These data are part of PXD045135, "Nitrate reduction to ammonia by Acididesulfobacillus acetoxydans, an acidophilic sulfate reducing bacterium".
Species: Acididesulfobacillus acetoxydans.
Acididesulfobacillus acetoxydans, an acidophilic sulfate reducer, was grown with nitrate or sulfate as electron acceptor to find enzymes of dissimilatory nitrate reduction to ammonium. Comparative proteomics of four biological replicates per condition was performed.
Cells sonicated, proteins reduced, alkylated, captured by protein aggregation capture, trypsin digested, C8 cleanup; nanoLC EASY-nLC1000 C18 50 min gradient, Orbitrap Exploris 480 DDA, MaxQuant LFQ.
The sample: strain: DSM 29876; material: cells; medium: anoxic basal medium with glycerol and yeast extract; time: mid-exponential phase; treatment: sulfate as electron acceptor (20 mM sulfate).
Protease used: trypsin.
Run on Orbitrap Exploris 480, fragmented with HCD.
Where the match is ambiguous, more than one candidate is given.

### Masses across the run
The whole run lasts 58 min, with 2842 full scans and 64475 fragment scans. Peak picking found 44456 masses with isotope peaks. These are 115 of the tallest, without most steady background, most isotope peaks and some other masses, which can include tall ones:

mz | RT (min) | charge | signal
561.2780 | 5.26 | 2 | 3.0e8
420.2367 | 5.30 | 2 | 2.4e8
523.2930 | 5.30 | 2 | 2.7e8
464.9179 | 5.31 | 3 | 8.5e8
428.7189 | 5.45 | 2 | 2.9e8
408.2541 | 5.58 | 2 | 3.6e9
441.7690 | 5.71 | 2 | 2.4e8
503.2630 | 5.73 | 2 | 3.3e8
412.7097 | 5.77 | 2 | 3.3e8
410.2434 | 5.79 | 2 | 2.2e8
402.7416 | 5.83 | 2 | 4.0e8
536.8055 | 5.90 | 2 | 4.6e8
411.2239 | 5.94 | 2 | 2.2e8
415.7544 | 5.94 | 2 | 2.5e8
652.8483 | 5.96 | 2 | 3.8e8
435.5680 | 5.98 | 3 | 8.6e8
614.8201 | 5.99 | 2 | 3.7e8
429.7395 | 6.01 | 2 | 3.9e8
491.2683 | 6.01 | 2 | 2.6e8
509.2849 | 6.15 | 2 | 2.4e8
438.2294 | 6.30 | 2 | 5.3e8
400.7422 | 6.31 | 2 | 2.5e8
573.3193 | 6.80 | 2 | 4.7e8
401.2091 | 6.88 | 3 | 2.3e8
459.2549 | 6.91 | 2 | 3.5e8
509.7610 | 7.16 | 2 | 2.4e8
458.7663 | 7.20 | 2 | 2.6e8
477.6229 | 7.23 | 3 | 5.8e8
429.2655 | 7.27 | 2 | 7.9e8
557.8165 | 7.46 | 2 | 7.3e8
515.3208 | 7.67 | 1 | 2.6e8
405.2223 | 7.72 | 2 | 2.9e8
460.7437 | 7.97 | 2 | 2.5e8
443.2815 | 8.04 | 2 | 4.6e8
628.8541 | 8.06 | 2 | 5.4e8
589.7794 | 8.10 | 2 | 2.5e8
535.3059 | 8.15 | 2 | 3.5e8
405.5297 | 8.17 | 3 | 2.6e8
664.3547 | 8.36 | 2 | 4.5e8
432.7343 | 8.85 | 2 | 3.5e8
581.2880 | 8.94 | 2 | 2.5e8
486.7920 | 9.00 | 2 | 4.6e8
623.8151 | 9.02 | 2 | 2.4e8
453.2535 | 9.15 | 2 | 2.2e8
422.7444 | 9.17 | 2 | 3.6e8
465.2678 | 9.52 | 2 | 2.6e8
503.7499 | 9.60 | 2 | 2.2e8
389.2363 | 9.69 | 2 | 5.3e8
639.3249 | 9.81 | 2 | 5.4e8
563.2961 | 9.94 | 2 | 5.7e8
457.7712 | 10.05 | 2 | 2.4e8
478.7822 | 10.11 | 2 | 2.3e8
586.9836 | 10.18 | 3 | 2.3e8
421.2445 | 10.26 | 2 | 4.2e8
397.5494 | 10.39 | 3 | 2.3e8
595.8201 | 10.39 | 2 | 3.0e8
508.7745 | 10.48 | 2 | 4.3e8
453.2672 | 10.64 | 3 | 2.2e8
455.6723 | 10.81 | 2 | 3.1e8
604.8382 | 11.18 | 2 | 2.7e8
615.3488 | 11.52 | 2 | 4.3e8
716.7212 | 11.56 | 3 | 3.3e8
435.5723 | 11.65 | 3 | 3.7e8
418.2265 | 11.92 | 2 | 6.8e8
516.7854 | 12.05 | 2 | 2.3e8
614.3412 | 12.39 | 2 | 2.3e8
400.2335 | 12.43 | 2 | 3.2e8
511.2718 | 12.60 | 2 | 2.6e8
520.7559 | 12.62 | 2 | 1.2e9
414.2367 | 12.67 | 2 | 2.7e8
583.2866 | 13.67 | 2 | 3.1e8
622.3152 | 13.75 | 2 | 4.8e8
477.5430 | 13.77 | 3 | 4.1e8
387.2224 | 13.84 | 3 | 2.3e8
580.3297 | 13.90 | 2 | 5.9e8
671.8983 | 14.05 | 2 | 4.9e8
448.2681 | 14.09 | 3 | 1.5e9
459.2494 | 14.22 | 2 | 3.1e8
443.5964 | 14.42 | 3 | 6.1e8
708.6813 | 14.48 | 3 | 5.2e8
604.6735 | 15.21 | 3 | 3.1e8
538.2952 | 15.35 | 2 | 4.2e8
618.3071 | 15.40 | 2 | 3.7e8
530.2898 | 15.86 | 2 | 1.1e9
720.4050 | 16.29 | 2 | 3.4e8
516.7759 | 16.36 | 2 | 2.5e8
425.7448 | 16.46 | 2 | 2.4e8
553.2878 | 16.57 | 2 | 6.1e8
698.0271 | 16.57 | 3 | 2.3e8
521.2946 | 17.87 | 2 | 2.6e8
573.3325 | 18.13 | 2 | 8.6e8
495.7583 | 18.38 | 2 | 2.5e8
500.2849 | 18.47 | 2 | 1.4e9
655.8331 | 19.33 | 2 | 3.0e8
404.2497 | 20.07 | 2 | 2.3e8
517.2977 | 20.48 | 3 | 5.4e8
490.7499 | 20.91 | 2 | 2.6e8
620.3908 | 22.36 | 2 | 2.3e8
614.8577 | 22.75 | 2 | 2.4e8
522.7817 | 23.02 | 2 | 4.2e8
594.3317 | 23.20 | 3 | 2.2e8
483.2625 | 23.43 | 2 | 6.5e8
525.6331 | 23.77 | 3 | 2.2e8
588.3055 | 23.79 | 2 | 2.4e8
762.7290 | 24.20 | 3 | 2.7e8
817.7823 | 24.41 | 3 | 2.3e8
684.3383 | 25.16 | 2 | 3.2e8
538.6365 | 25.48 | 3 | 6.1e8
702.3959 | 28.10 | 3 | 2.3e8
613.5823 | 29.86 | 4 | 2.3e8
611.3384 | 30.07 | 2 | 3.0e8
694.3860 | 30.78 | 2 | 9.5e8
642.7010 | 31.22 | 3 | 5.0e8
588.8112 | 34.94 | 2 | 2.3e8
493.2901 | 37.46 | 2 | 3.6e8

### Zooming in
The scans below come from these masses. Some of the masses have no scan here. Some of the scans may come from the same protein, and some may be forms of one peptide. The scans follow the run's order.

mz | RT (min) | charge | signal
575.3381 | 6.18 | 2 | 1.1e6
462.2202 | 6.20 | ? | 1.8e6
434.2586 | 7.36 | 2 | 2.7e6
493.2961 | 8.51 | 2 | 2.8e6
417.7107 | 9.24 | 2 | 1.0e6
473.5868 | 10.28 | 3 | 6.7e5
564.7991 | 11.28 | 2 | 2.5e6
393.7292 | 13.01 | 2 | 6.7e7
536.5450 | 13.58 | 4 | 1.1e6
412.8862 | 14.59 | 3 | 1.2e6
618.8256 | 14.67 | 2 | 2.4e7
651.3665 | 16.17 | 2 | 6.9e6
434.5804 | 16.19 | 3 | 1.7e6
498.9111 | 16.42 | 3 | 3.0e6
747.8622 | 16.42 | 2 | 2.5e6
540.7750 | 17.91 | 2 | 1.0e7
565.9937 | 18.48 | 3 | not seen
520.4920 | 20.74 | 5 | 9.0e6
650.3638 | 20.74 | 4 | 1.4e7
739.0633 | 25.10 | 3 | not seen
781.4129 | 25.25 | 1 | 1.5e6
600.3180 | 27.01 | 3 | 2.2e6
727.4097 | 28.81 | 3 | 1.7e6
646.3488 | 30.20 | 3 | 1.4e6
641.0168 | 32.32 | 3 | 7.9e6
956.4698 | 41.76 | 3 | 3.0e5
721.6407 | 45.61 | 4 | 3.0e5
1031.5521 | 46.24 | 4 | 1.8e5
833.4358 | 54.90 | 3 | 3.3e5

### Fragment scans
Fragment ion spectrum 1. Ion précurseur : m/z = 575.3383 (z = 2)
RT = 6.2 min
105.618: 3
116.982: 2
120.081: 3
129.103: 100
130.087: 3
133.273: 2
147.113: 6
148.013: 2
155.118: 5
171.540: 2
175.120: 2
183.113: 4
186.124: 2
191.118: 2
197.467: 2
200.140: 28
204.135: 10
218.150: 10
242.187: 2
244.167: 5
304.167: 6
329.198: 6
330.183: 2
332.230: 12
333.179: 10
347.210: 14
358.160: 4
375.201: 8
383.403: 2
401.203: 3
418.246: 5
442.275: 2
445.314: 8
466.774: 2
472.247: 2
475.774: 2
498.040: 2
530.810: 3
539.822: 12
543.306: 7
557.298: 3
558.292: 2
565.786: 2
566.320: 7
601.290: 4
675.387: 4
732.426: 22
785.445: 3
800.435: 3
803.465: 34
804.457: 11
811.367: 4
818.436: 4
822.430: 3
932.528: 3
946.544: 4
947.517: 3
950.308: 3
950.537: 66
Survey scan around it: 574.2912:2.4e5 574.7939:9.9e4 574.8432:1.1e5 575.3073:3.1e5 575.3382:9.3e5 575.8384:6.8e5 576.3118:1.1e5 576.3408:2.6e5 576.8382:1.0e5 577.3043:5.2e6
Explained peaks: 147.113 [y1 +K] | 204.135 [y2 +G] | 332.230 [y3 +K] | 445.314 [y4 +I] | 732.426 [y7 +GTE] | 803.465 [y8 +A] | 950.537 [y9 +F] | 475.774 [y9(2+)] | 539.822 [y10(2+) +K] | 200.140 [b2 +AK] | 347.210 [b3 +F] | 418.246 [b4 +A] | 818.436 [b8] | 946.544 [b9 +K] | 129.103 [y1-H2O] | 130.087 [y1-NH3] | 186.124 [y2-H2O] | 785.445 [y8-H2O] | 932.528 [y9-H2O] | 530.810 [y10-H2O(2+)] | 183.113 [b2-NH3] | 329.198 [b3-H2O] | 330.183 [b3-NH3] | 800.435 [b8-H2O] | 242.187 [internal-IK] | 401.203 [internal-GTEI] | 120.081 [immonium F]
Peptide matches:
#1 AKFAGTEIKGK [99%]
Protein: D-3-phosphoglycerate dehydrogenase (DEACI_0272, A0A8S0XAA9)

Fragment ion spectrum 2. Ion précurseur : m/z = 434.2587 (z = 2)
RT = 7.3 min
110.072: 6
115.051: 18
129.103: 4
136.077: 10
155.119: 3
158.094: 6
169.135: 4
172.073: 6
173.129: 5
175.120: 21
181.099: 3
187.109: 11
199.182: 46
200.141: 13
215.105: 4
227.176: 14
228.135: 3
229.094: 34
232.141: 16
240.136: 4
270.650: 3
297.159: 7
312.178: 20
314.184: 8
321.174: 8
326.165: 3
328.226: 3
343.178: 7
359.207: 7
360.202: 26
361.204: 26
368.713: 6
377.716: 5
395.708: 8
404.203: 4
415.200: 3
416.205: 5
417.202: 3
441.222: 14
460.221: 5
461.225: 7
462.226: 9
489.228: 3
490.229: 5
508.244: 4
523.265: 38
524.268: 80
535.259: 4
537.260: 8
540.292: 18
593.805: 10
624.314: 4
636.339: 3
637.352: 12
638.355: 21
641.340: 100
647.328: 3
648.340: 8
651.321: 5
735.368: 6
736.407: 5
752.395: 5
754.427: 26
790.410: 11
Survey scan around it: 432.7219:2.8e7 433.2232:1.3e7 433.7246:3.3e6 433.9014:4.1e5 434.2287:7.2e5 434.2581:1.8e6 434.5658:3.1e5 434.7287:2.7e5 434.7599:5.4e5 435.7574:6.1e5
Explained peaks: 175.120 [y1 +R] | 312.178 [y2 +H] | 441.222 [y3 +E] | 540.292 [y4 +V] | 270.650 [y4(2+)] | 641.340 [y5 +T] | 321.174 [y5(2+)] | 754.427 [y6 +L] | 377.716 [y6(2+)] | 227.176 [b2 +IL] | 328.226 [b3 +T] | 158.094 [y1-NH3] | 523.265 [y4-NH3] | 624.314 [y5-NH3] | 736.407 [y6-H2O] | 368.713 [y6-H2O(2+)] | 199.182 [a2] | 110.072 [immonium H]
Peptide matches:
#1 ILTVEHR [99%]
Protein: Phosphoribosylglycinamide formyltransferase (purN, A0A8S0WFE9)

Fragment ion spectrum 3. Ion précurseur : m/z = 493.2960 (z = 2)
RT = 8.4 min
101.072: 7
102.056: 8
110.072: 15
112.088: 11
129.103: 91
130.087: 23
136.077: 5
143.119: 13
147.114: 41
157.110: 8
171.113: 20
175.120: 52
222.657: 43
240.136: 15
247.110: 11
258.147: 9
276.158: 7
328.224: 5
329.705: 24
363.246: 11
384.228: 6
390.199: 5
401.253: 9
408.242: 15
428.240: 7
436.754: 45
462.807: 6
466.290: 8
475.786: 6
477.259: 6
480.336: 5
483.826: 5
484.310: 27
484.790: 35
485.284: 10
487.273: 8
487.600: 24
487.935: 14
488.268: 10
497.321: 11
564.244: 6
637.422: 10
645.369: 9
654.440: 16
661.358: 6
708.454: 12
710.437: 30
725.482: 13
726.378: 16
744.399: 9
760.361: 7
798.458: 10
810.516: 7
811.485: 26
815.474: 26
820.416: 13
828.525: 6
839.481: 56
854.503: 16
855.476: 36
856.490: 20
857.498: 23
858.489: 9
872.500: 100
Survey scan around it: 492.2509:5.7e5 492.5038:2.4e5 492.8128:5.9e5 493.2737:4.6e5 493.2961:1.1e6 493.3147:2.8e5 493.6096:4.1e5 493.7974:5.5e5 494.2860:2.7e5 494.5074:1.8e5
Explained peaks: 147.114 [y1 +K] | 276.158 [y2 +E] | 390.199 [y3 +N] | 645.369 [y5 +RV] | 815.474 [y7 +GI] | 408.242 [y7(2+)] | 872.500 [y8 +G] | 436.754 [y8(2+)] | 171.113 [b2 +LG] | 497.321 [b5 +GIR] | 710.437 [b7 +VN] | 839.481 [b8 +E] | 129.103 [y1-H2O] | 130.087 [y1-NH3] | 258.147 [y2-H2O] | 798.458 [y7-NH3] | 854.503 [y8-H2O] | 855.476 [y8-NH3] | 428.240 [y8-NH3(2+)] | 143.119 [a2] | 811.485 [a8] | 484.790 [precursor-NH3(2+)] | 102.056 [immonium E] | 112.088 [immonium R-NH3]
Peptide matches:
#1 LGGIRVNEK [99%]
Protein: Coenzyme A disulfide reductase (DEACI_2816, A0A8S0Y3U5)

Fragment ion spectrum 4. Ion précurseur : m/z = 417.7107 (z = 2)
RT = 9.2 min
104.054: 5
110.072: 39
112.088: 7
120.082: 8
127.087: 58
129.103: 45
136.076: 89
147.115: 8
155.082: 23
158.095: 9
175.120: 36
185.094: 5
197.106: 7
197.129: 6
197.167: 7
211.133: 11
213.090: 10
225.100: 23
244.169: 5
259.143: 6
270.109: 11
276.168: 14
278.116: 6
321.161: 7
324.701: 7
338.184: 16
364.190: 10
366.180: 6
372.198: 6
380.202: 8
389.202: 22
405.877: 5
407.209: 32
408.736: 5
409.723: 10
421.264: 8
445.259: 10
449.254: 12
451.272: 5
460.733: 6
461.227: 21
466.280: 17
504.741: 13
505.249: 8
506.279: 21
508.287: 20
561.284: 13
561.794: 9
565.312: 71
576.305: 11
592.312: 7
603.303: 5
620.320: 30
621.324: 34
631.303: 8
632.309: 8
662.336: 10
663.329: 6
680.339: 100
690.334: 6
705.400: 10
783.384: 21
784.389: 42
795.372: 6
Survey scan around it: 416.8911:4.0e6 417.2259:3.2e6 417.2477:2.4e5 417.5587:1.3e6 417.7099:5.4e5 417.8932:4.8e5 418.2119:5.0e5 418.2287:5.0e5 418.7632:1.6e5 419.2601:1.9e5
Explained peaks: 175.120 [y1 +R] | 338.184 [y2 +Y] | 451.272 [y3 +I] | 508.287 [y4 +G] | 565.312 [y5 +G] | 680.339 [y6 +D] | 389.202 [y7(2+) +P] | 155.082 [b2 +GP] | 270.109 [b3 +D] | 158.095 [y1-NH3] | 321.161 [y2-NH3] | 127.087 [a2] | 185.094 [internal-PD-CO] | 213.090 [internal-PD] | 112.088 [immonium R-NH3] | 136.076 [immonium Y]
Peptide matches:
#1 GPDGGIYR [99%]
Protein: Coenzyme A disulfide reductase (DEACI_2816, A0A8S0Y3U5)
Further peaks fit a co-eluting peptide: KLSHYNVMTR, charge 3, m/z 416.89; its peaks: 276.168 [y2] | 407.209 [y3] | 466.280 [b4] | 506.279 [y4] | 620.320 [y5] | 783.384 [y6]

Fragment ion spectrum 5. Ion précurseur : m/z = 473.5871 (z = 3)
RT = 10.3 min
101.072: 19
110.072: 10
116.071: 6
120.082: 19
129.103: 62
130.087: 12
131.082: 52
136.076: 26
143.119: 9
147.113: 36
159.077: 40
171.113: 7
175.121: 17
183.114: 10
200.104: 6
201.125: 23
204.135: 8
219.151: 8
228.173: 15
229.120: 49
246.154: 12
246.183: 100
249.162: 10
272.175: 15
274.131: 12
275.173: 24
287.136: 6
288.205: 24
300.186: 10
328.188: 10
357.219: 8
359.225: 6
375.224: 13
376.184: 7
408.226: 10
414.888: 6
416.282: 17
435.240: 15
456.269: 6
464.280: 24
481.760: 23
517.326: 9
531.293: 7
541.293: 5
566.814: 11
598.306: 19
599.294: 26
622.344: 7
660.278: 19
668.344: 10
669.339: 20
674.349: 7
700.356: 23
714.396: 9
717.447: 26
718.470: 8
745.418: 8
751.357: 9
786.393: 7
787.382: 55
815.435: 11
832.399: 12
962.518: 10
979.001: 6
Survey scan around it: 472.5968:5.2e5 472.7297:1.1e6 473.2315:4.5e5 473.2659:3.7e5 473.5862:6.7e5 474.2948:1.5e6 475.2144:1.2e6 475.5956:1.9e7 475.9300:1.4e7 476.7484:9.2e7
Explained peaks: 175.121 [y1 +R] | 272.175 [y2 +P] | 300.186 [y6(2+)] | 714.396 [y7 +D] | 815.435 [y8 +T] | 408.226 [y8(2+)] | 962.518 [y9 +F] | 481.760 [y9(2+)] | 531.293 [y10(2+) +V] | 566.814 [y11(2+) +A] | 159.077 [b2 +TG] | 287.136 [b3 +Q] | 131.082 [a2] | 200.104 [internal-AGA] | 101.072 [immonium Q] | 120.082 [immonium F]
Peptide matches:
#1 TGQAVFTDAGAKPR [99%]
Protein: HAMP domain protein (DEACI_2868, A0A8S0Y3L6)

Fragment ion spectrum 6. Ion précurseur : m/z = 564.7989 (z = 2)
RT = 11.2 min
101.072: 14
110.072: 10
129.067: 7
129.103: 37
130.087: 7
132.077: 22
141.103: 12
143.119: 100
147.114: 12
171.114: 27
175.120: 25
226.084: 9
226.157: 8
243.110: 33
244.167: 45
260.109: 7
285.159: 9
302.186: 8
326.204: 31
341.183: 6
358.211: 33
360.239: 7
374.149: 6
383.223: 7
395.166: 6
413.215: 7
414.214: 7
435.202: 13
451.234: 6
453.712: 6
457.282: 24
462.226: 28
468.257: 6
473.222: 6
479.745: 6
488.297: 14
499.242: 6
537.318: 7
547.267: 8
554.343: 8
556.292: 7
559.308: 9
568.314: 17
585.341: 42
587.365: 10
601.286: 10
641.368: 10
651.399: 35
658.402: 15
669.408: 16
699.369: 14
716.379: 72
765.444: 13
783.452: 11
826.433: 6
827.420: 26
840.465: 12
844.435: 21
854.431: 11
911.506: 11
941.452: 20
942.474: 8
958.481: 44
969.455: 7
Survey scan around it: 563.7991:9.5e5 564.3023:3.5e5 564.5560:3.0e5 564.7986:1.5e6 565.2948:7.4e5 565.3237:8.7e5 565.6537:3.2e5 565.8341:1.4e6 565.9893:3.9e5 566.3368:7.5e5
Explained peaks: 147.114 [y1 +K] | 244.167 [y2 +P] | 358.211 [y3 +N] | 457.282 [y4 +V] | 585.341 [y5 +Q] | 716.379 [y6 +M] | 844.435 [y7 +Q] | 958.481 [y8 +N] | 479.745 [y8(2+)] | 171.114 [b2 +GI] | 285.159 [b3 +N] | 413.215 [b4 +Q] | 129.103 [y1-H2O] | 130.087 [y1-NH3] | 226.157 [y2-H2O] | 341.183 [y3-NH3] | 568.314 [y5-NH3] | 827.420 [y7-NH3] | 414.214 [y7-NH3(2+)] | 941.452 [y8-NH3] | 143.119 [a2] | 556.292 [precursor-NH3(2+)] | 243.110 [internal-NQ] | 260.109 [internal-QM] | 374.149 [internal-NQM] | 473.222 [internal-MQVN] | 101.072 [immonium Q]
Peptide matches:
#1 GINQMQVNPK [99%]
Protein: Type II secretion system protein E (DEACI_1506, A0A8S0VX44)

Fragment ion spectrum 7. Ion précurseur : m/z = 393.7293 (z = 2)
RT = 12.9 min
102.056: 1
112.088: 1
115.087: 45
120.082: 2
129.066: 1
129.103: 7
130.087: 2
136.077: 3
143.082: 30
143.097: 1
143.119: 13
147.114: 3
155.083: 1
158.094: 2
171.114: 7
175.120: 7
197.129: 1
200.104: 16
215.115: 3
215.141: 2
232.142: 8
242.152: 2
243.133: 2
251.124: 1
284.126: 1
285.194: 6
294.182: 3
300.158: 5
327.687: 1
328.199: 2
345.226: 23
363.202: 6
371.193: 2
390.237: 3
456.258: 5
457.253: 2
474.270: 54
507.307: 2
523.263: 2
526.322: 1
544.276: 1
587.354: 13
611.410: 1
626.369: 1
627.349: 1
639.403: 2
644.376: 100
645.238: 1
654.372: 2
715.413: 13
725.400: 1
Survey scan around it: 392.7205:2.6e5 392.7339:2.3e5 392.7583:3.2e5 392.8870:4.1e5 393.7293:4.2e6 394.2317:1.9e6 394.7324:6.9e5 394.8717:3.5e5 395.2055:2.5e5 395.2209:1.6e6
Explained peaks: 175.120 [y1 +R] | 232.142 [y2 +G] | 345.226 [y3 +I] | 474.270 [y4 +E] | 587.354 [y5 +L] | 294.182 [y5(2+)] | 644.376 [y6 +G] | 715.413 [y7 +A] | 143.082 [b2 +AA] | 200.104 [b3 +G] | 158.094 [y1-NH3] | 215.115 [y2-NH3] | 328.199 [y3-NH3] | 456.258 [y4-H2O] | 626.369 [y6-H2O] | 627.349 [y6-NH3] | 115.087 [a2] | 129.066 [internal-AG] | 143.119 [internal-GL-CO] | 171.114 [internal-GL] | 215.141 [internal-LE-CO] | 242.152 [internal-AGL] | 243.133 [internal-LE] | 300.158 [internal-GLE] | 371.193 [internal-AGLE] | 102.056 [immonium E] | 112.088 [immonium R-NH3]
Peptide matches:
#1 AAGLEIGR [99%]
Protein: Coenzyme A disulfide reductase (DEACI_2816, A0A8S0Y3U5)

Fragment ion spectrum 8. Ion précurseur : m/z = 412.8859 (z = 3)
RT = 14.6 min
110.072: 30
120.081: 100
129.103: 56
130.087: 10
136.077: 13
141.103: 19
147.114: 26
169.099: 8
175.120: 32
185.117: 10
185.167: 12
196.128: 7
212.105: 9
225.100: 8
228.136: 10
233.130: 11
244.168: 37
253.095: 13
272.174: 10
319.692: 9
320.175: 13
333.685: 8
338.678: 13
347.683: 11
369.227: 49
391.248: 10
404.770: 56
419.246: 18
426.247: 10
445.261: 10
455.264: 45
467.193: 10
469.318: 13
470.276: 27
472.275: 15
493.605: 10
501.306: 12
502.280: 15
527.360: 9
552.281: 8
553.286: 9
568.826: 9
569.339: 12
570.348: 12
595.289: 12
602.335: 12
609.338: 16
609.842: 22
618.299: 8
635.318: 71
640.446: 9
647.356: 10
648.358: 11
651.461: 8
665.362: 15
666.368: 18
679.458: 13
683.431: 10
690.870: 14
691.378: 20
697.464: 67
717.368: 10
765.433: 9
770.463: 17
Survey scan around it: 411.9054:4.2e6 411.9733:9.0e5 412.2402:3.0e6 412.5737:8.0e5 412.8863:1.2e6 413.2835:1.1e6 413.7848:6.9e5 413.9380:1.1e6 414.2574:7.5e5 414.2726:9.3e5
Explained peaks: 147.114 [y1 +K] | 244.168 [y2 +P] | 455.264 [y4 +PN] | 228.136 [y4(2+)] | 602.335 [y5 +F] | 717.368 [y6 +D] | 320.175 [b2 +RY] | 419.246 [b3 +V] | 635.318 [b5 +TD] | 129.103 [y1-H2O] | 130.087 [y1-NH3] | 502.280 [b4-H2O] | 618.299 [b5-NH3] | 391.248 [a3] | 120.081 [immonium F] | 136.077 [immonium Y]
Peptide matches:
#1 RYVTDFPNPK [99%]
Protein: D-3-phosphoglycerate dehydrogenase (DEACI_0272, A0A8S0XAA9)

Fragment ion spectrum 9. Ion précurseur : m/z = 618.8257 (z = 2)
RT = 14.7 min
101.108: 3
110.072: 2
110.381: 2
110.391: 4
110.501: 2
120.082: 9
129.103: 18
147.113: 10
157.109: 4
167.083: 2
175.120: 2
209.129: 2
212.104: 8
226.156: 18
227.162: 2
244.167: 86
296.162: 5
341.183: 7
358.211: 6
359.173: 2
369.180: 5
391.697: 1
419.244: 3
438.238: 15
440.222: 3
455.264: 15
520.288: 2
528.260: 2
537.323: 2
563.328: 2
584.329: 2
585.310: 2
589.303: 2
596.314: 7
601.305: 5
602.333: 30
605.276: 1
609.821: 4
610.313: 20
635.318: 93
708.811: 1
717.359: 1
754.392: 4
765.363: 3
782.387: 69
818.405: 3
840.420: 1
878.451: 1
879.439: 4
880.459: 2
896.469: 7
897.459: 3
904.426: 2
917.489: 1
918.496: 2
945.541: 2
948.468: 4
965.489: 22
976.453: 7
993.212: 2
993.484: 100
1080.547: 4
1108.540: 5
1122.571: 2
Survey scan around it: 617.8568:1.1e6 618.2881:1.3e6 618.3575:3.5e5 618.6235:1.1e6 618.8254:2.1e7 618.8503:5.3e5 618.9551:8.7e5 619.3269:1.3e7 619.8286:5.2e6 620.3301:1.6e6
The same neutral mass as scan 8, in a different charge state and at about the same time. Recurring here: scan 8's b3, b5, y1, y2, y4, y5 and y6.
Explained peaks: 147.113 [y1 +K] | 244.167 [y2 +P] | 358.211 [y3 +N] | 455.264 [y4 +P] | 602.333 [y5 +F] | 717.359 [y6 +D] | 818.405 [y7 +T] | 1080.547 [y9 +YV] | 419.244 [b3 +RYV] | 520.288 [b4 +T] | 635.318 [b5 +D] | 782.387 [b6 +F] | 391.697 [b6(2+)] | 879.439 [b7 +P] | 440.222 [b7(2+)] | 993.484 [b8 +N] | 129.103 [y1-H2O] | 226.156 [y2-H2O] | 341.183 [y3-NH3] | 438.238 [y4-NH3] | 585.310 [y5-NH3] | 765.363 [b6-NH3] | 976.453 [b8-NH3] | 754.392 [a6] | 965.489 [a8] | 609.821 [precursor-H2O(2+)] | 610.313 [precursor-NH3(2+)] | 212.104 [internal-PN] | 359.173 [internal-FPN] | 101.108 [immonium K] | 120.082 [immonium F]
Peptide matches:
#1 RYVTDFPNPK [99%]
Protein: D-3-phosphoglycerate dehydrogenase (DEACI_0272, A0A8S0XAA9)

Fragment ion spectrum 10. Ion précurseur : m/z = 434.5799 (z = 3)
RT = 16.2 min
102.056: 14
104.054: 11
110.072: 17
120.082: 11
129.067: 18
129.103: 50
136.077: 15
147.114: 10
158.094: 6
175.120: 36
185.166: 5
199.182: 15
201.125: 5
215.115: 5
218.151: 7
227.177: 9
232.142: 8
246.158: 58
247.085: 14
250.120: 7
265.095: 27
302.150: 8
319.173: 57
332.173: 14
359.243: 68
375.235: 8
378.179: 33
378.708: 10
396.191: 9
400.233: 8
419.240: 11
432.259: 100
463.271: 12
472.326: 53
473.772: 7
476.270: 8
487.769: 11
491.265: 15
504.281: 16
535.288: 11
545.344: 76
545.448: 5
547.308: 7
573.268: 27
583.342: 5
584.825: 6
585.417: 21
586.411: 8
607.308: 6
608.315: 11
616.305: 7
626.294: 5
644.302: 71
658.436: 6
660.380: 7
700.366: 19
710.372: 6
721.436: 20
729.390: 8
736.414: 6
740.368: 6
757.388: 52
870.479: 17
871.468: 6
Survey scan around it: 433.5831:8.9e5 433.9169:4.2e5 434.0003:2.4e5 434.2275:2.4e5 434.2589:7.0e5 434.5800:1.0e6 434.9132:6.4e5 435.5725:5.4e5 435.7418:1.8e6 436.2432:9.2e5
Explained peaks: 175.120 [y1 +R] | 232.142 [y2 +G] | 319.173 [y3 +S] | 432.259 [y4 +L] | 545.344 [y5 +L] | 658.436 [y6 +L] | 573.268 [b6] | 644.302 [b7 +A] | 757.388 [b8 +L] | 870.479 [b9 +L] | 158.094 [y1-NH3] | 215.115 [y2-NH3] | 302.150 [y3-NH3] | 626.294 [b7-H2O] | 740.368 [b8-NH3] | 616.305 [a7] | 729.390 [a8] | 102.056 [immonium E]
Peptide matches:
#1 KGNSGEALLLSGR [99%]
Protein: Coenzyme A disulfide reductase (DEACI_2816, A0A8S0Y3U5)

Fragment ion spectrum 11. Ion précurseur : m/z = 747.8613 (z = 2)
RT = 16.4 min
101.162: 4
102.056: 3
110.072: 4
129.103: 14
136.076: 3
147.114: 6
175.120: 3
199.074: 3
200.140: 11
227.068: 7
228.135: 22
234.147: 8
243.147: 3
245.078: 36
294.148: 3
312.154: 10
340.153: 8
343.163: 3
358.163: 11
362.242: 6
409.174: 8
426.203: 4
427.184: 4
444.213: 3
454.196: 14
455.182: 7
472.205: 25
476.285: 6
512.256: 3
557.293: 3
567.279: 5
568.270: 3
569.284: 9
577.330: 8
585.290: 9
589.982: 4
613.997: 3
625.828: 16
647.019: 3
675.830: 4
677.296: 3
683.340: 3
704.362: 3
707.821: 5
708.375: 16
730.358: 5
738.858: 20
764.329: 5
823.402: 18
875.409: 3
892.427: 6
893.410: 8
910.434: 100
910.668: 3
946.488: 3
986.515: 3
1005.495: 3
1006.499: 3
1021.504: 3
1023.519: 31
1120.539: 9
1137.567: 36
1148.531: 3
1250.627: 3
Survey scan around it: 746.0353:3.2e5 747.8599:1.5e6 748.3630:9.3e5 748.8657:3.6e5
Explained peaks: 147.114 [y1 +K] | 234.147 [y2 +S] | 362.242 [y3 +K] | 476.285 [y4 +N] | 577.330 [y5 +T] | 708.375 [y6 +M] | 823.402 [y7 +D] | 910.434 [y8 +S] | 1023.519 [y9 +I] | 1137.567 [y10 +N] | 569.284 [y10(2+)] | 625.828 [y11(2+) +I] | 683.340 [y12(2+) +D] | 245.078 [b2 +ED] | 358.163 [b3 +I] | 472.205 [b4 +N] | 585.290 [b5 +I] | 129.103 [y1-H2O] | 892.427 [y8-H2O] | 893.410 [y8-NH3] | 1006.499 [y9-NH3] | 1120.539 [y10-NH3] | 227.068 [b2-H2O] | 340.153 [b3-H2O] | 454.196 [b4-H2O] | 455.182 [b4-NH3] | 567.279 [b5-H2O] | 568.270 [b5-NH3] | 102.056 [a1] | 444.213 [a4] | 557.293 [a5] | 738.858 [precursor-H2O(2+)] | 200.140 [internal-IN-CO] | 228.135 [internal-IN] | 243.147 [internal-NK] | 343.163 [internal-DIN]
Peptide matches:
#1 EDINISDMTNKSK [99%]
Protein: D-3-phosphoglycerate dehydrogenase (DEACI_0272, A0A8S0XAA9)

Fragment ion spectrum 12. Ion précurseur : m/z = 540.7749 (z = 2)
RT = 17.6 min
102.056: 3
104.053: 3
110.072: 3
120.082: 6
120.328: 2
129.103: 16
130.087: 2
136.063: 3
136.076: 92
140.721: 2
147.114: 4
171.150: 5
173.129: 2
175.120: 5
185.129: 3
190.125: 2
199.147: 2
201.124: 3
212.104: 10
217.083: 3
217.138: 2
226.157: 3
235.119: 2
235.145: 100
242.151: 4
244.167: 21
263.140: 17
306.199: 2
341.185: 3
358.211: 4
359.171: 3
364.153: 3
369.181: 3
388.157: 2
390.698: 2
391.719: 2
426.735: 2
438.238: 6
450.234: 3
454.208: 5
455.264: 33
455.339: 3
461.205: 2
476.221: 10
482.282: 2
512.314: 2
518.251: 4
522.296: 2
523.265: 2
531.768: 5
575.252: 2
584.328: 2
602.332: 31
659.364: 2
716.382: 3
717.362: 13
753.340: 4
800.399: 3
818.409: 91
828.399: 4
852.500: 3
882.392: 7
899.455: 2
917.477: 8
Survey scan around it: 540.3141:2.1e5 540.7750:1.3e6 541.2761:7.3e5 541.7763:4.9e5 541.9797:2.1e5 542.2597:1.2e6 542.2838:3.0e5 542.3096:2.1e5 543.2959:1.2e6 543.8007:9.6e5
Compared with scan 8, the neutral mass is about 156.10 Da lighter. The peaks in common include that scan's y1, y2, y4, y5 and y6. Moved by the same mass: that scan's b3 to 263.140 (b2 here).
Explained peaks: 147.114 [y1 +K] | 244.167 [y2 +P] | 358.211 [y3 +N] | 455.264 [y4 +P] | 602.332 [y5 +F] | 717.362 [y6 +D] | 818.409 [y7 +T] | 917.477 [y8 +V] | 263.140 [b2 +YV] | 129.103 [y1-H2O] | 130.087 [y1-NH3] | 226.157 [y2-H2O] | 341.185 [y3-NH3] | 438.238 [y4-NH3] | 800.399 [y7-H2O] | 450.234 [y8-H2O(2+)] | 461.205 [b4-H2O] | 235.145 [a2] | 531.768 [precursor-H2O(2+)] | 173.129 [internal-VT-CO] | 201.124 [internal-VT] | 212.104 [internal-PN] | 217.083 [internal-TD] | 359.171 [internal-FPN] | 364.153 [internal-TDF] | 120.082 [immonium F] | 136.076 [immonium Y]
Peptide matches:
#1 YVTDFPNPK [99%]
Protein: D-3-phosphoglycerate dehydrogenase (DEACI_0272, A0A8S0XAA9)

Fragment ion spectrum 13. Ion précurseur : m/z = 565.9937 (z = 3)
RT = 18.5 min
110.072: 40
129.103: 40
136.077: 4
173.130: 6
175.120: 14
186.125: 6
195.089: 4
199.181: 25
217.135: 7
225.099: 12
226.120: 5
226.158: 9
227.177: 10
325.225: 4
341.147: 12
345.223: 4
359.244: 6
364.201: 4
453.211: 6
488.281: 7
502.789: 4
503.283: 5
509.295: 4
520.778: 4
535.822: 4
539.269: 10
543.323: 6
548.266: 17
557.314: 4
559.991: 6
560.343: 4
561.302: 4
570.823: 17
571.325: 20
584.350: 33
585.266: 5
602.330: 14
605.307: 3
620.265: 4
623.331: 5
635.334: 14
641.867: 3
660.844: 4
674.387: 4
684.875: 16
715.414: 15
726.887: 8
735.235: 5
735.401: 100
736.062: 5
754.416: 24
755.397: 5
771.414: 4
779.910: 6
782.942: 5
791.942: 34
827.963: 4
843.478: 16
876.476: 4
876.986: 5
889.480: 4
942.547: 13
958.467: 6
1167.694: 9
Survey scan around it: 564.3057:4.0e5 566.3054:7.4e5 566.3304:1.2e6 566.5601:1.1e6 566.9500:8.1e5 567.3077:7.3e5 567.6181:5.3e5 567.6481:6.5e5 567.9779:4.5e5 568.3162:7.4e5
Against scan 2, the neutral mass is about 828.46 Da heavier. Recurring here: scan 2's b2 and y1. Moved by the same mass, divided by the ion's charge: scan 2's y4(2+) to 684.875 (y11(2+) here), y5(2+) to 735.401 (y12(2+) here), y6(2+) to 791.942 (y13(2+) here).
Explained peaks: 175.120 [y1 +R] | 345.223 [y3 +AV] | 571.325 [y5 +PE] | 570.823 [y9(2+)] | 635.334 [y10(2+) +E] | 684.875 [y11(2+) +V] | 735.401 [y12(2+) +T] | 791.942 [y13(2+) +L] | 227.177 [b2 +IL] | 726.887 [y12-NH3(2+)] | 782.942 [y13-H2O(2+)] | 199.181 [a2] | 559.991 [precursor-H2O(3+)] | 110.072 [immonium H] | 136.077 [immonium Y]
Peptide matches:
#1 ILTVEHRLYPEAVR [99%]
Protein: Phosphoribosylglycinamide formyltransferase (purN, A0A8S0WFE9)
Further peaks fit a co-eluting peptide: HSTGKPFPQDPKVQLNEAIR, charge 4, m/z 566.31; its peaks: 225.099 [b2] | 359.244 [y3] | 602.330 [y5] | 715.414 [y6] | 843.478 [y7] | 942.547 [y8] | 1167.694 [y10]

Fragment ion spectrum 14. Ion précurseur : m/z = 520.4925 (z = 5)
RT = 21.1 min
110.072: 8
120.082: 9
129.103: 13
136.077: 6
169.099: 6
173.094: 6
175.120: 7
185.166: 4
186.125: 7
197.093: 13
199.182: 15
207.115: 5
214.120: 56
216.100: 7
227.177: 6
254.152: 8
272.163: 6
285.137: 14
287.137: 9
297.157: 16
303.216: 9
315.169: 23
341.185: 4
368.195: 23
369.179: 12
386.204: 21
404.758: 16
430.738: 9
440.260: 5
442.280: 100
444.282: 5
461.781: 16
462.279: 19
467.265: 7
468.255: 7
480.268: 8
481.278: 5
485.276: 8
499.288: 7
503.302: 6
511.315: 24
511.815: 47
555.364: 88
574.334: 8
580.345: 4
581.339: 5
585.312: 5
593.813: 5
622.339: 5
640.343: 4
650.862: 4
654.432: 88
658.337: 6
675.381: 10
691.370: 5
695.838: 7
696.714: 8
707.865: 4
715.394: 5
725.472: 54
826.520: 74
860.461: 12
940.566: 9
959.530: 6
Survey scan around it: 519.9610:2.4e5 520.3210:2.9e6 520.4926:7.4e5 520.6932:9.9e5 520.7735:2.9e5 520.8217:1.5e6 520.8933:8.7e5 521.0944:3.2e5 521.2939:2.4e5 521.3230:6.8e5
Explained peaks: 175.120 [y1 +R] | 303.216 [y2 +K] | 574.334 [y5 +GVD] | 675.381 [y6 +T] | 860.461 [y8 +GQ] | 430.738 [y8(2+)] | 959.530 [y9 +V] | 480.268 [y9(2+)] | 622.339 [y12(2+) +GQV] | 650.862 [y13(2+) +G] | 696.714 [y20(3+)] | 227.177 [b2 +LL] | 585.312 [y11-NH3(2+)] | 199.182 [a2] | 110.072 [immonium H] | 120.082 [immonium F] | 136.077 [immonium Y]
Peptide matches:
#1 LLFHPQTGKLYGGQVVGQTGVDKR [90%]
Protein: Coenzyme A disulfide reductase (DEACI_2816, A0A8S0Y3U5)
Further peaks fit a co-eluting peptide: VNTAVLPLGR, charge 2, m/z 520.32; its peaks: 214.120 [b2] | 315.169 [b3] | 386.204 [b4] | 442.280 [y4] | 485.276 [b5] | 555.364 [y5] | 654.432 [y6] | 725.472 [y7] | 826.520 [y8] | 940.566 [y9]

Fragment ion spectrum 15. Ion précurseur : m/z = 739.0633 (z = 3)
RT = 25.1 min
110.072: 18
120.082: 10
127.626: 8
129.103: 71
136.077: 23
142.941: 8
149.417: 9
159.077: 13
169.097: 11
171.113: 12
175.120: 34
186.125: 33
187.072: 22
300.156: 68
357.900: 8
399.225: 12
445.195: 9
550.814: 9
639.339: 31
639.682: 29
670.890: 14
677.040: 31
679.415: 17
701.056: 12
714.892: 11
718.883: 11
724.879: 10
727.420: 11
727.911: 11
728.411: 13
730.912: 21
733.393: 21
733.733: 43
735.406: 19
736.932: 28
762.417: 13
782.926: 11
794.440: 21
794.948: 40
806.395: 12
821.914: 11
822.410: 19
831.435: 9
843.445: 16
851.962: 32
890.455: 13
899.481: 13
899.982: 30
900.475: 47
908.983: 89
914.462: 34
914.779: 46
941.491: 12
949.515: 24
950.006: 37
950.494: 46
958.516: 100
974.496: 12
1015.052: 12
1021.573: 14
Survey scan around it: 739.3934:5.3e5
Explained peaks: 175.120 [y1 +R] | 679.415 [y12(2+)] | 736.932 [y13(2+) +D] | 794.440 [y14(2+) +D] | 851.962 [y15(2+) +D] | 908.983 [y16(2+) +N] | 958.516 [y17(2+) +V] | 1015.052 [y18(2+) +I] | 677.040 [y18(3+)] | 187.072 [b2 +DA] | 300.156 [b3 +I] | 399.225 [b4 +V] | 728.411 [y13-NH3(2+)] | 843.445 [y15-NH3(2+)] | 899.982 [y16-H2O(2+)] | 900.475 [y16-NH3(2+)] | 949.515 [y17-H2O(2+)] | 950.006 [y17-NH3(2+)] | 159.077 [a2] | 733.393 [precursor-NH3(3+)] | 733.733 [precursor-NH3(3+) isotope]
Peptide matches:
#1 DAIVNDDDMIAALRSGRVKR [90%]
Protein: D-3-phosphoglycerate dehydrogenase (DEACI_0272, A0A8S0XAA9)

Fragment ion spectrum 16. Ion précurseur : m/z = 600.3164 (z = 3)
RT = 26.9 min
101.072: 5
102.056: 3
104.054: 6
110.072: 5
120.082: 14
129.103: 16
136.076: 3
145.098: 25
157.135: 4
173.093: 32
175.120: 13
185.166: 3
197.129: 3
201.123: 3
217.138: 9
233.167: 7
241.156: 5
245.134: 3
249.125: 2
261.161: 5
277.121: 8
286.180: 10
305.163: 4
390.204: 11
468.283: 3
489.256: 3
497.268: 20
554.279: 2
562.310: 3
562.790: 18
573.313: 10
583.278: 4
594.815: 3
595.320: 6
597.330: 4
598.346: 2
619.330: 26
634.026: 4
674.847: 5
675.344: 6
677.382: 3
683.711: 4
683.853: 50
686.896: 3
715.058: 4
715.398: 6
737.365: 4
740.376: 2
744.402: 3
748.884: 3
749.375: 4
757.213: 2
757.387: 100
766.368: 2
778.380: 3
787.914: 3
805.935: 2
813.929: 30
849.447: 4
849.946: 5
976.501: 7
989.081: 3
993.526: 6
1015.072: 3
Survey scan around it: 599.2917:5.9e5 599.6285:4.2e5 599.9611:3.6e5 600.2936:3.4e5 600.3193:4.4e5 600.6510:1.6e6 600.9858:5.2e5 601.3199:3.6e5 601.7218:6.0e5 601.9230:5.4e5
Explained peaks: 175.120 [y1 +R] | 468.283 [y3 +HR] | 597.330 [y4 +E] | 993.526 [y8] | 497.268 [y8(2+)] | 562.790 [y9(2+) +M] | 619.330 [y10(2+) +I] | 683.853 [y11(2+) +E] | 757.387 [y12(2+) +F] | 813.929 [y13(2+) +I] | 849.447 [y14(2+) +A] | 173.093 [b2 +TA] | 286.180 [b3 +I] | 766.368 [y6-NH3] | 976.501 [y8-NH3] | 554.279 [y9-NH3(2+)] | 674.847 [y11-H2O(2+)] | 675.344 [y11-NH3(2+)] | 145.098 [a2] | 217.138 [internal-IM-CO] | 233.167 [internal-IF-CO] | 245.134 [internal-IM] | 249.125 [internal-FE-CO] | 261.161 [internal-IF] | 277.121 [internal-FE] | 390.204 [internal-IFE] | 102.056 [immonium E] | 104.054 [immonium M] | 110.072 [immonium H] | 120.082 [immonium F] | 849.946 [y14(2+) isotope]
Peptide matches:
#1 TAIFEIMPIGEEHRR [99%]
Protein: Type II secretion system protein E (DEACI_1506, A0A8S0VX44)

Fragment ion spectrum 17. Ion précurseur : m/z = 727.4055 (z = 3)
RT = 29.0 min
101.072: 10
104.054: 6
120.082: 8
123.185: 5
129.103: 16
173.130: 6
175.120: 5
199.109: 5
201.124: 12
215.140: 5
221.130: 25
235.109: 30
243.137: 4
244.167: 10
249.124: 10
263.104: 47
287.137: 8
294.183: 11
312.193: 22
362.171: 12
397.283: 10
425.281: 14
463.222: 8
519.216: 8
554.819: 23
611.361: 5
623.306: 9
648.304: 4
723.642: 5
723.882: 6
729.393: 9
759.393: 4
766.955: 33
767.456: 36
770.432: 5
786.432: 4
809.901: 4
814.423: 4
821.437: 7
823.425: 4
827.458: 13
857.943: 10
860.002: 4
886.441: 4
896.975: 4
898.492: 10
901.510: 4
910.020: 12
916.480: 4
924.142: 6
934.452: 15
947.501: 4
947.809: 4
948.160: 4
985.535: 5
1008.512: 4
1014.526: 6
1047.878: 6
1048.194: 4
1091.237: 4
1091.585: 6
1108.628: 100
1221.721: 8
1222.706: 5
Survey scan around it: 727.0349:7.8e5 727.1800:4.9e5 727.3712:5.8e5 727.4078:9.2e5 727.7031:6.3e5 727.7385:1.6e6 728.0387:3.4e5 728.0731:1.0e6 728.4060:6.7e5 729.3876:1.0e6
Explained peaks: 175.120 [y1 +R] | 770.432 [y7] | 827.458 [y8 +G] | 898.492 [y9 +A] | 1108.628 [y11 +PL] | 554.819 [y11(2+)] | 1221.721 [y12 +I] | 611.361 [y12(2+)] | 766.955 [y15(2+) +PTL] | 910.020 [y18(2+) +TGQ] | 263.104 [b2 +DF] | 362.171 [b3 +V] | 463.222 [b4 +T] | 648.304 [b6 +GQ] | 901.510 [y18-NH3(2+)] | 235.109 [a2] | 173.130 [internal-VT-CO] | 199.109 [internal-PT] | 201.124 [internal-VT] | 215.140 [internal-TL] | 287.137 [internal-TGQ] | 294.183 [internal-PTL-H2O] | 312.193 [internal-PTL] | 425.281 [internal-PTLI] | 101.072 [immonium Q] | 120.082 [immonium F] | 767.456 [y15(2+) isotope]
Peptide matches:
#1 DFVTGQPTLIPLAGPANKQGR [99%]
Protein: Coenzyme A disulfide reductase (DEACI_2816, A0A8S0Y3U5)

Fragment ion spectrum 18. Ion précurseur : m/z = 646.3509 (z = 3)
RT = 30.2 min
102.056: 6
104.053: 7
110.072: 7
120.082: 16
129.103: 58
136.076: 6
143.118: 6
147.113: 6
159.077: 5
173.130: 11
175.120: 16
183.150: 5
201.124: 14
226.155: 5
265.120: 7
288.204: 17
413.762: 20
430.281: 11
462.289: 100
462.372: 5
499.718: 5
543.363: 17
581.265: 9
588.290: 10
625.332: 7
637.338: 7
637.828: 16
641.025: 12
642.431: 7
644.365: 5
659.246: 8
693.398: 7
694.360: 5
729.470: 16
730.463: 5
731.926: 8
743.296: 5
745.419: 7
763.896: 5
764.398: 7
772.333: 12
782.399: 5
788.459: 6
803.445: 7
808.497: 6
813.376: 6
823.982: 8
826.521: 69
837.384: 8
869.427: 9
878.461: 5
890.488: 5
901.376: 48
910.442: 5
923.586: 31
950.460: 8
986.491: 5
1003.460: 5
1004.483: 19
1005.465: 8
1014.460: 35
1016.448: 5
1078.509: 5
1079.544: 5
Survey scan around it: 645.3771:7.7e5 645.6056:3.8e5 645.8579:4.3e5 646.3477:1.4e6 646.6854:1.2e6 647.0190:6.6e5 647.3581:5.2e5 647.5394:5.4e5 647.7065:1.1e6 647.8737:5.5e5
Explained peaks: 175.120 [y1 +R] | 430.281 [y4 +AIA] | 543.363 [y5 +L] | 642.431 [y6 +V] | 729.470 [y7 +S] | 826.521 [y8 +P] | 413.762 [y8(2+)] | 462.289 [y9(2+) +P] | 159.077 [b2 +SA] | 659.246 [b6] | 772.333 [b7 +L] | 901.376 [b8 +E] | 1014.460 [b9 +L] | 950.460 [b9-CH4SO] | 102.056 [immonium E] | 104.053 [immonium M] | 110.072 [immonium H]
Peptide matches:
#1 SASM(ox)HELELPPSVLAIAR [99%]
Protein: D-3-phosphoglycerate dehydrogenase (DEACI_0272, A0A8S0XAA9)

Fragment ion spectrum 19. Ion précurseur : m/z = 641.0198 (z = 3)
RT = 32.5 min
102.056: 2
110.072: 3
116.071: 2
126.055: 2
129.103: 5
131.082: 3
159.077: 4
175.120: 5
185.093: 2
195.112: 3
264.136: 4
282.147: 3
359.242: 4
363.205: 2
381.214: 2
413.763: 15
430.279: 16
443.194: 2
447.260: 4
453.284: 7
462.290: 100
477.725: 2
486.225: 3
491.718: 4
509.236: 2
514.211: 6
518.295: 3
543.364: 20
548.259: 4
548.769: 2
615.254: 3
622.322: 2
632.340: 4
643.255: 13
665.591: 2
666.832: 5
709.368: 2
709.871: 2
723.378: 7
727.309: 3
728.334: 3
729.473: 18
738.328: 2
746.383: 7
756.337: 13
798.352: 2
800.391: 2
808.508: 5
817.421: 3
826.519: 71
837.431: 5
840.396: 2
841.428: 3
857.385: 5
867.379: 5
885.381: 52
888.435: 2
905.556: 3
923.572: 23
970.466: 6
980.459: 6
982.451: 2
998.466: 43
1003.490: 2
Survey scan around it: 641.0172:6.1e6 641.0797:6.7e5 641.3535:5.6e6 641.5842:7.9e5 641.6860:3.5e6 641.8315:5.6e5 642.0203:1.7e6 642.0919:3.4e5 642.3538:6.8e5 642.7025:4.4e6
Relative to scan 18, the neutral mass is about 15.99 Da lighter. Recurring here: that scan's b2, y1, y4, y5, y8, y8(2+) and y9(2+). Shifted by that mass: that scan's b6 to 643.255, b7 to 756.337, b8 to 885.381, b9 to 998.466.
Explained peaks: 175.120 [y1 +R] | 359.242 [y3 +IA] | 430.279 [y4 +A] | 543.364 [y5 +L] | 826.519 [y8 +PSV] | 413.763 [y8(2+)] | 923.572 [y9 +P] | 462.290 [y9(2+)] | 159.077 [b2 +SA] | 514.211 [b5 +SMH] | 643.255 [b6 +E] | 756.337 [b7 +L] | 885.381 [b8 +E] | 443.194 [b8(2+)] | 998.466 [b9 +L] | 548.259 [b10(2+) +P] | 746.383 [b14(2+)] | 808.508 [y8-H2O] | 905.556 [y9-H2O] | 453.284 [y9-H2O(2+)] | 738.328 [b7-H2O] | 980.459 [b9-H2O] | 131.082 [a2] | 857.385 [a8] | 970.466 [a9] | 185.093 [internal-PS] | 195.112 [internal-PP] | 264.136 [internal-PPS-H2O] | 282.147 [internal-PPS] | 381.214 [internal-PPSV] | 509.236 [internal-HELE] | 102.056 [immonium E] | 110.072 [immonium H]
Peptide matches:
#1 SASMHELELPPSVLAIAR [99%]
Protein: D-3-phosphoglycerate dehydrogenase (DEACI_0272, A0A8S0XAA9)
Further peaks fit a co-eluting peptide: SEKTMQEKLAGELLDAANNAGGSVK, charge 4, m/z 641.08; its peaks: 447.260 [y5] | 518.295 [y6] | 632.340 [y7] | 817.421 [y9] | 1003.490 [y11]

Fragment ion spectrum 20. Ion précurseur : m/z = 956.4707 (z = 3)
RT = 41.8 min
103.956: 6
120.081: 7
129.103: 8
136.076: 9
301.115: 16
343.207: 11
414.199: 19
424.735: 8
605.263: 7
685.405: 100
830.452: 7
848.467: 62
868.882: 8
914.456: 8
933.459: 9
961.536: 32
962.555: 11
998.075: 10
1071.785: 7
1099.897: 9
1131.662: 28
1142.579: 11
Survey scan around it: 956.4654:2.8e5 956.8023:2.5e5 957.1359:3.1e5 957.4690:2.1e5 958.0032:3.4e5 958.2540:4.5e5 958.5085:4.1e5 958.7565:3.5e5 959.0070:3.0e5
Explained peaks: 685.405 [y7] | 343.207 [y7(2+)] | 848.467 [y8 +Y] | 424.735 [y8(2+)] | 961.536 [y9 +L] | 1131.662 [y11 +GL] | 301.115 [b3 +DAN] | 414.199 [b4 +L] | 830.452 [y8-H2O] | 120.081 [immonium F] | 136.076 [immonium Y]
Peptide matches:
#1 DANLMNGDAFGGPTGGNFGLLYPAGTIAR [60%]
Protein: Phosphatidylglycerol--prolipoprotein diacylglyceryl transferase (lgt, A0A8S0VWV1), if the peptide is right

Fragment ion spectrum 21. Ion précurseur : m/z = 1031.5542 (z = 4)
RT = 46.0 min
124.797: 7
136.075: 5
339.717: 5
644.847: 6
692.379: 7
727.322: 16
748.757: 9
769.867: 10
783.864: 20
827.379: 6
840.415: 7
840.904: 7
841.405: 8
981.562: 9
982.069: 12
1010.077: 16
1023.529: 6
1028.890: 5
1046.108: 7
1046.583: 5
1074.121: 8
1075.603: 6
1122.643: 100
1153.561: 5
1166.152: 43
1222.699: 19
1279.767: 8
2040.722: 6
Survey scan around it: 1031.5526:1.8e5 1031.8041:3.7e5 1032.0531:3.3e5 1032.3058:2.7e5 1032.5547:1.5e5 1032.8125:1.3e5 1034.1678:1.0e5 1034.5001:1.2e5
Explained peaks: 692.379 [y6] | 644.847 [y12(2+)] | 981.562 [y18(2+)] | 1010.077 [y19(2+) +G] | 1074.121 [y21(2+) +GA] | 1122.643 [y22(2+) +P] | 748.757 [y22(3+)] | 1166.152 [y23(2+) +S] | 1222.699 [y24(2+) +L] | 727.322 [b13(2+)] | 783.864 [b14(2+) +L] | 840.415 [b15(2+) +I] | 136.075 [immonium Y] | 982.069 [y18(2+) isotope]
Peptide matches:
#1 GPDGGIYRETYDELILSPGAGPLRPPIPGLSELPSFSVR [90%]
Protein: Coenzyme A disulfide reductase (DEACI_2816, A0A8S0Y3U5)

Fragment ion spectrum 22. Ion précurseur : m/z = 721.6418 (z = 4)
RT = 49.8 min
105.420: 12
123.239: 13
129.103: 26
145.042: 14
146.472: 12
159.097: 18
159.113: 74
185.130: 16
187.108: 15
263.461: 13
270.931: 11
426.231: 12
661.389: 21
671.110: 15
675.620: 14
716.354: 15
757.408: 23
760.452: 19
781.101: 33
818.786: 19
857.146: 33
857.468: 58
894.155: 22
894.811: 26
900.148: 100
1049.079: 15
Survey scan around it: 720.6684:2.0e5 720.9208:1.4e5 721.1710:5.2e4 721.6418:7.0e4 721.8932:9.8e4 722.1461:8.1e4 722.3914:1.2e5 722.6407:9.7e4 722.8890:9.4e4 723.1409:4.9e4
Explained peaks: none made
Peptide matches: no confident match

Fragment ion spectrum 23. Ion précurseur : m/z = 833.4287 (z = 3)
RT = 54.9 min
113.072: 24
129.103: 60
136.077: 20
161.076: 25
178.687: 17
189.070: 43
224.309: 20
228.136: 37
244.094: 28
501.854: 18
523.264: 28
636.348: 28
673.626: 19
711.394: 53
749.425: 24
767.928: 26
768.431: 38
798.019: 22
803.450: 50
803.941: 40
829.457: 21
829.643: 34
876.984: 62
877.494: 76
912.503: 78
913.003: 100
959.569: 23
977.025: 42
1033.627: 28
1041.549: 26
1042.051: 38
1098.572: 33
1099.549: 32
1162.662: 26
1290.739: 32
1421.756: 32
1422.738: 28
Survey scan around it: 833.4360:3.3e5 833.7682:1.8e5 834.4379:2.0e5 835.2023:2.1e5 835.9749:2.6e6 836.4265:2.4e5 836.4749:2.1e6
Explained peaks: 523.264 [y4] | 636.348 [y5 +L] | 749.425 [y6 +I] | 1033.627 [y9 +GVK] | 1162.662 [y10 +E] | 1290.739 [y11 +Q] | 1421.756 [y12 +M] | 711.394 [y12(2+)] | 767.928 [y13(2+) +L] | 803.450 [y14(2+) +A] | 876.984 [y15(2+) +F] | 912.503 [y16(2+) +A] | 977.025 [y17(2+) +E] | 1041.549 [y18(2+) +E] | 1098.572 [y19(2+) +N] | 189.070 [b2 +GM] | 959.569 [y8-NH3] | 161.076 [a2] | 228.136 [internal-LN] | 244.094 [internal-NE] | 768.431 [y13(2+) isotope] | 913.003 [y16(2+) isotope] | 1042.051 [y18(2+) isotope]
Peptide matches:
#1 GMLNEEAFALMQEGVKILNFSR picked at isotope +1 [99%]
Protein: D-3-phosphoglycerate dehydrogenase (DEACI_0272, A0A8S0XAA9)

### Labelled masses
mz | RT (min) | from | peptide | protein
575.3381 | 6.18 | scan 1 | AKFAGTEIKGK | D-3-phosphoglycerate dehydrogenase (A0A8S0XAA9)
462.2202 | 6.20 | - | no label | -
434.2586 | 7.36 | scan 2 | ILTVEHR | purN
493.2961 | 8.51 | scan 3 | LGGIRVNEK | Coenzyme A disulfide reductase (A0A8S0Y3U5)
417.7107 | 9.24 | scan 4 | GPDGGIYR | Coenzyme A disulfide reductase (A0A8S0Y3U5)
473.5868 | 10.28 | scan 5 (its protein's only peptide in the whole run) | TGQAVFTDAGAKPR | HAMP domain protein (A0A8S0Y3L6) (rests on one peptide)
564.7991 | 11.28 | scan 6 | GINQMQVNPK | Type II secretion system protein E (A0A8S0VX44)
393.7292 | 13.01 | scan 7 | AAGLEIGR | Coenzyme A disulfide reductase (A0A8S0Y3U5)
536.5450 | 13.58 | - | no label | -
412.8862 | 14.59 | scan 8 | RYVTDFPNPK | D-3-phosphoglycerate dehydrogenase (A0A8S0XAA9)
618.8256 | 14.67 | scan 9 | RYVTDFPNPK | D-3-phosphoglycerate dehydrogenase (A0A8S0XAA9)
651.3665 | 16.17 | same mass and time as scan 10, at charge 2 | KGNSGEALLLSGR | Coenzyme A disulfide reductase (A0A8S0Y3U5)
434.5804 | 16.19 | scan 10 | KGNSGEALLLSGR | Coenzyme A disulfide reductase (A0A8S0Y3U5)
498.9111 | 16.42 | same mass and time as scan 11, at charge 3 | EDINISDMTNKSK | D-3-phosphoglycerate dehydrogenase (A0A8S0XAA9)
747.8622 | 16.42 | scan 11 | EDINISDMTNKSK | D-3-phosphoglycerate dehydrogenase (A0A8S0XAA9)
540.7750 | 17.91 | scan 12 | YVTDFPNPK | D-3-phosphoglycerate dehydrogenase (A0A8S0XAA9)
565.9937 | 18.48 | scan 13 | ILTVEHRLYPEAVR | purN
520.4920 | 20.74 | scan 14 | LLFHPQTGKLYGGQVVGQTGVDKR | Coenzyme A disulfide reductase (A0A8S0Y3U5)
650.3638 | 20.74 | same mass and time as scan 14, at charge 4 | LLFHPQTGKLYGGQVVGQTGVDKR | Coenzyme A disulfide reductase (A0A8S0Y3U5)
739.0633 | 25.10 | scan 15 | DAIVNDDDMIAALRSGRVKR | D-3-phosphoglycerate dehydrogenase (A0A8S0XAA9)
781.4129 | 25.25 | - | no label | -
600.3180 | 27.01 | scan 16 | TAIFEIMPIGEEHRR | Type II secretion system protein E (A0A8S0VX44)
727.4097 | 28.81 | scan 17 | DFVTGQPTLIPLAGPANKQGR | Coenzyme A disulfide reductase (A0A8S0Y3U5)
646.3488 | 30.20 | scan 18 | SASM(ox)HELELPPSVLAIAR | D-3-phosphoglycerate dehydrogenase (A0A8S0XAA9)
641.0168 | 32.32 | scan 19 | SASMHELELPPSVLAIAR | D-3-phosphoglycerate dehydrogenase (A0A8S0XAA9)
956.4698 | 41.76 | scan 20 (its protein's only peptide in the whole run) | DANLMNGDAFGGPTGGNFGLLYPAGTIAR (uncertain) | lgt, if the peptide is right (rests on one peptide)
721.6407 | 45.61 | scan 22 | no label | -
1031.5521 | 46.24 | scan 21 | GPDGGIYRETYDELILSPGAGPLRPPIPGLSELPSFSVR | Coenzyme A disulfide reductase (A0A8S0Y3U5)
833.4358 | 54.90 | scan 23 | GMLNEEAFALMQEGVKILNFSR picked at isotope +1 | D-3-phosphoglycerate dehydrogenase (A0A8S0XAA9)

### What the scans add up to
- Scans 1, 8, 9, 11, 12, 15, 18, 19 and 23: 7 peptides of D-3-phosphoglycerate dehydrogenase (DEACI_0272, A0A8S0XAA9). These scans cover residues 38-55, 126-136, 208-258 and 340-352 of its 387 residues.
- Scans 2 and 13: 2 peptides of Phosphoribosylglycinamide formyltransferase (purN, A0A8S0WFE9). These scans cover residues 174-187 of its 210 residues.
- Scans 3, 4, 7, 10, 14, 17 and 21: 7 peptides of Coenzyme A disulfide reductase (DEACI_2816, A0A8S0Y3U5). These scans cover residues 97-135, 222-234, 256-272, 291-311 and 381-404 of its 561 residues.
- Scans 6 and 16: 2 peptides of Type II secretion system protein E (DEACI_1506, A0A8S0VX44). These scans cover residues 486-495 and 627-641 of its 690 residues.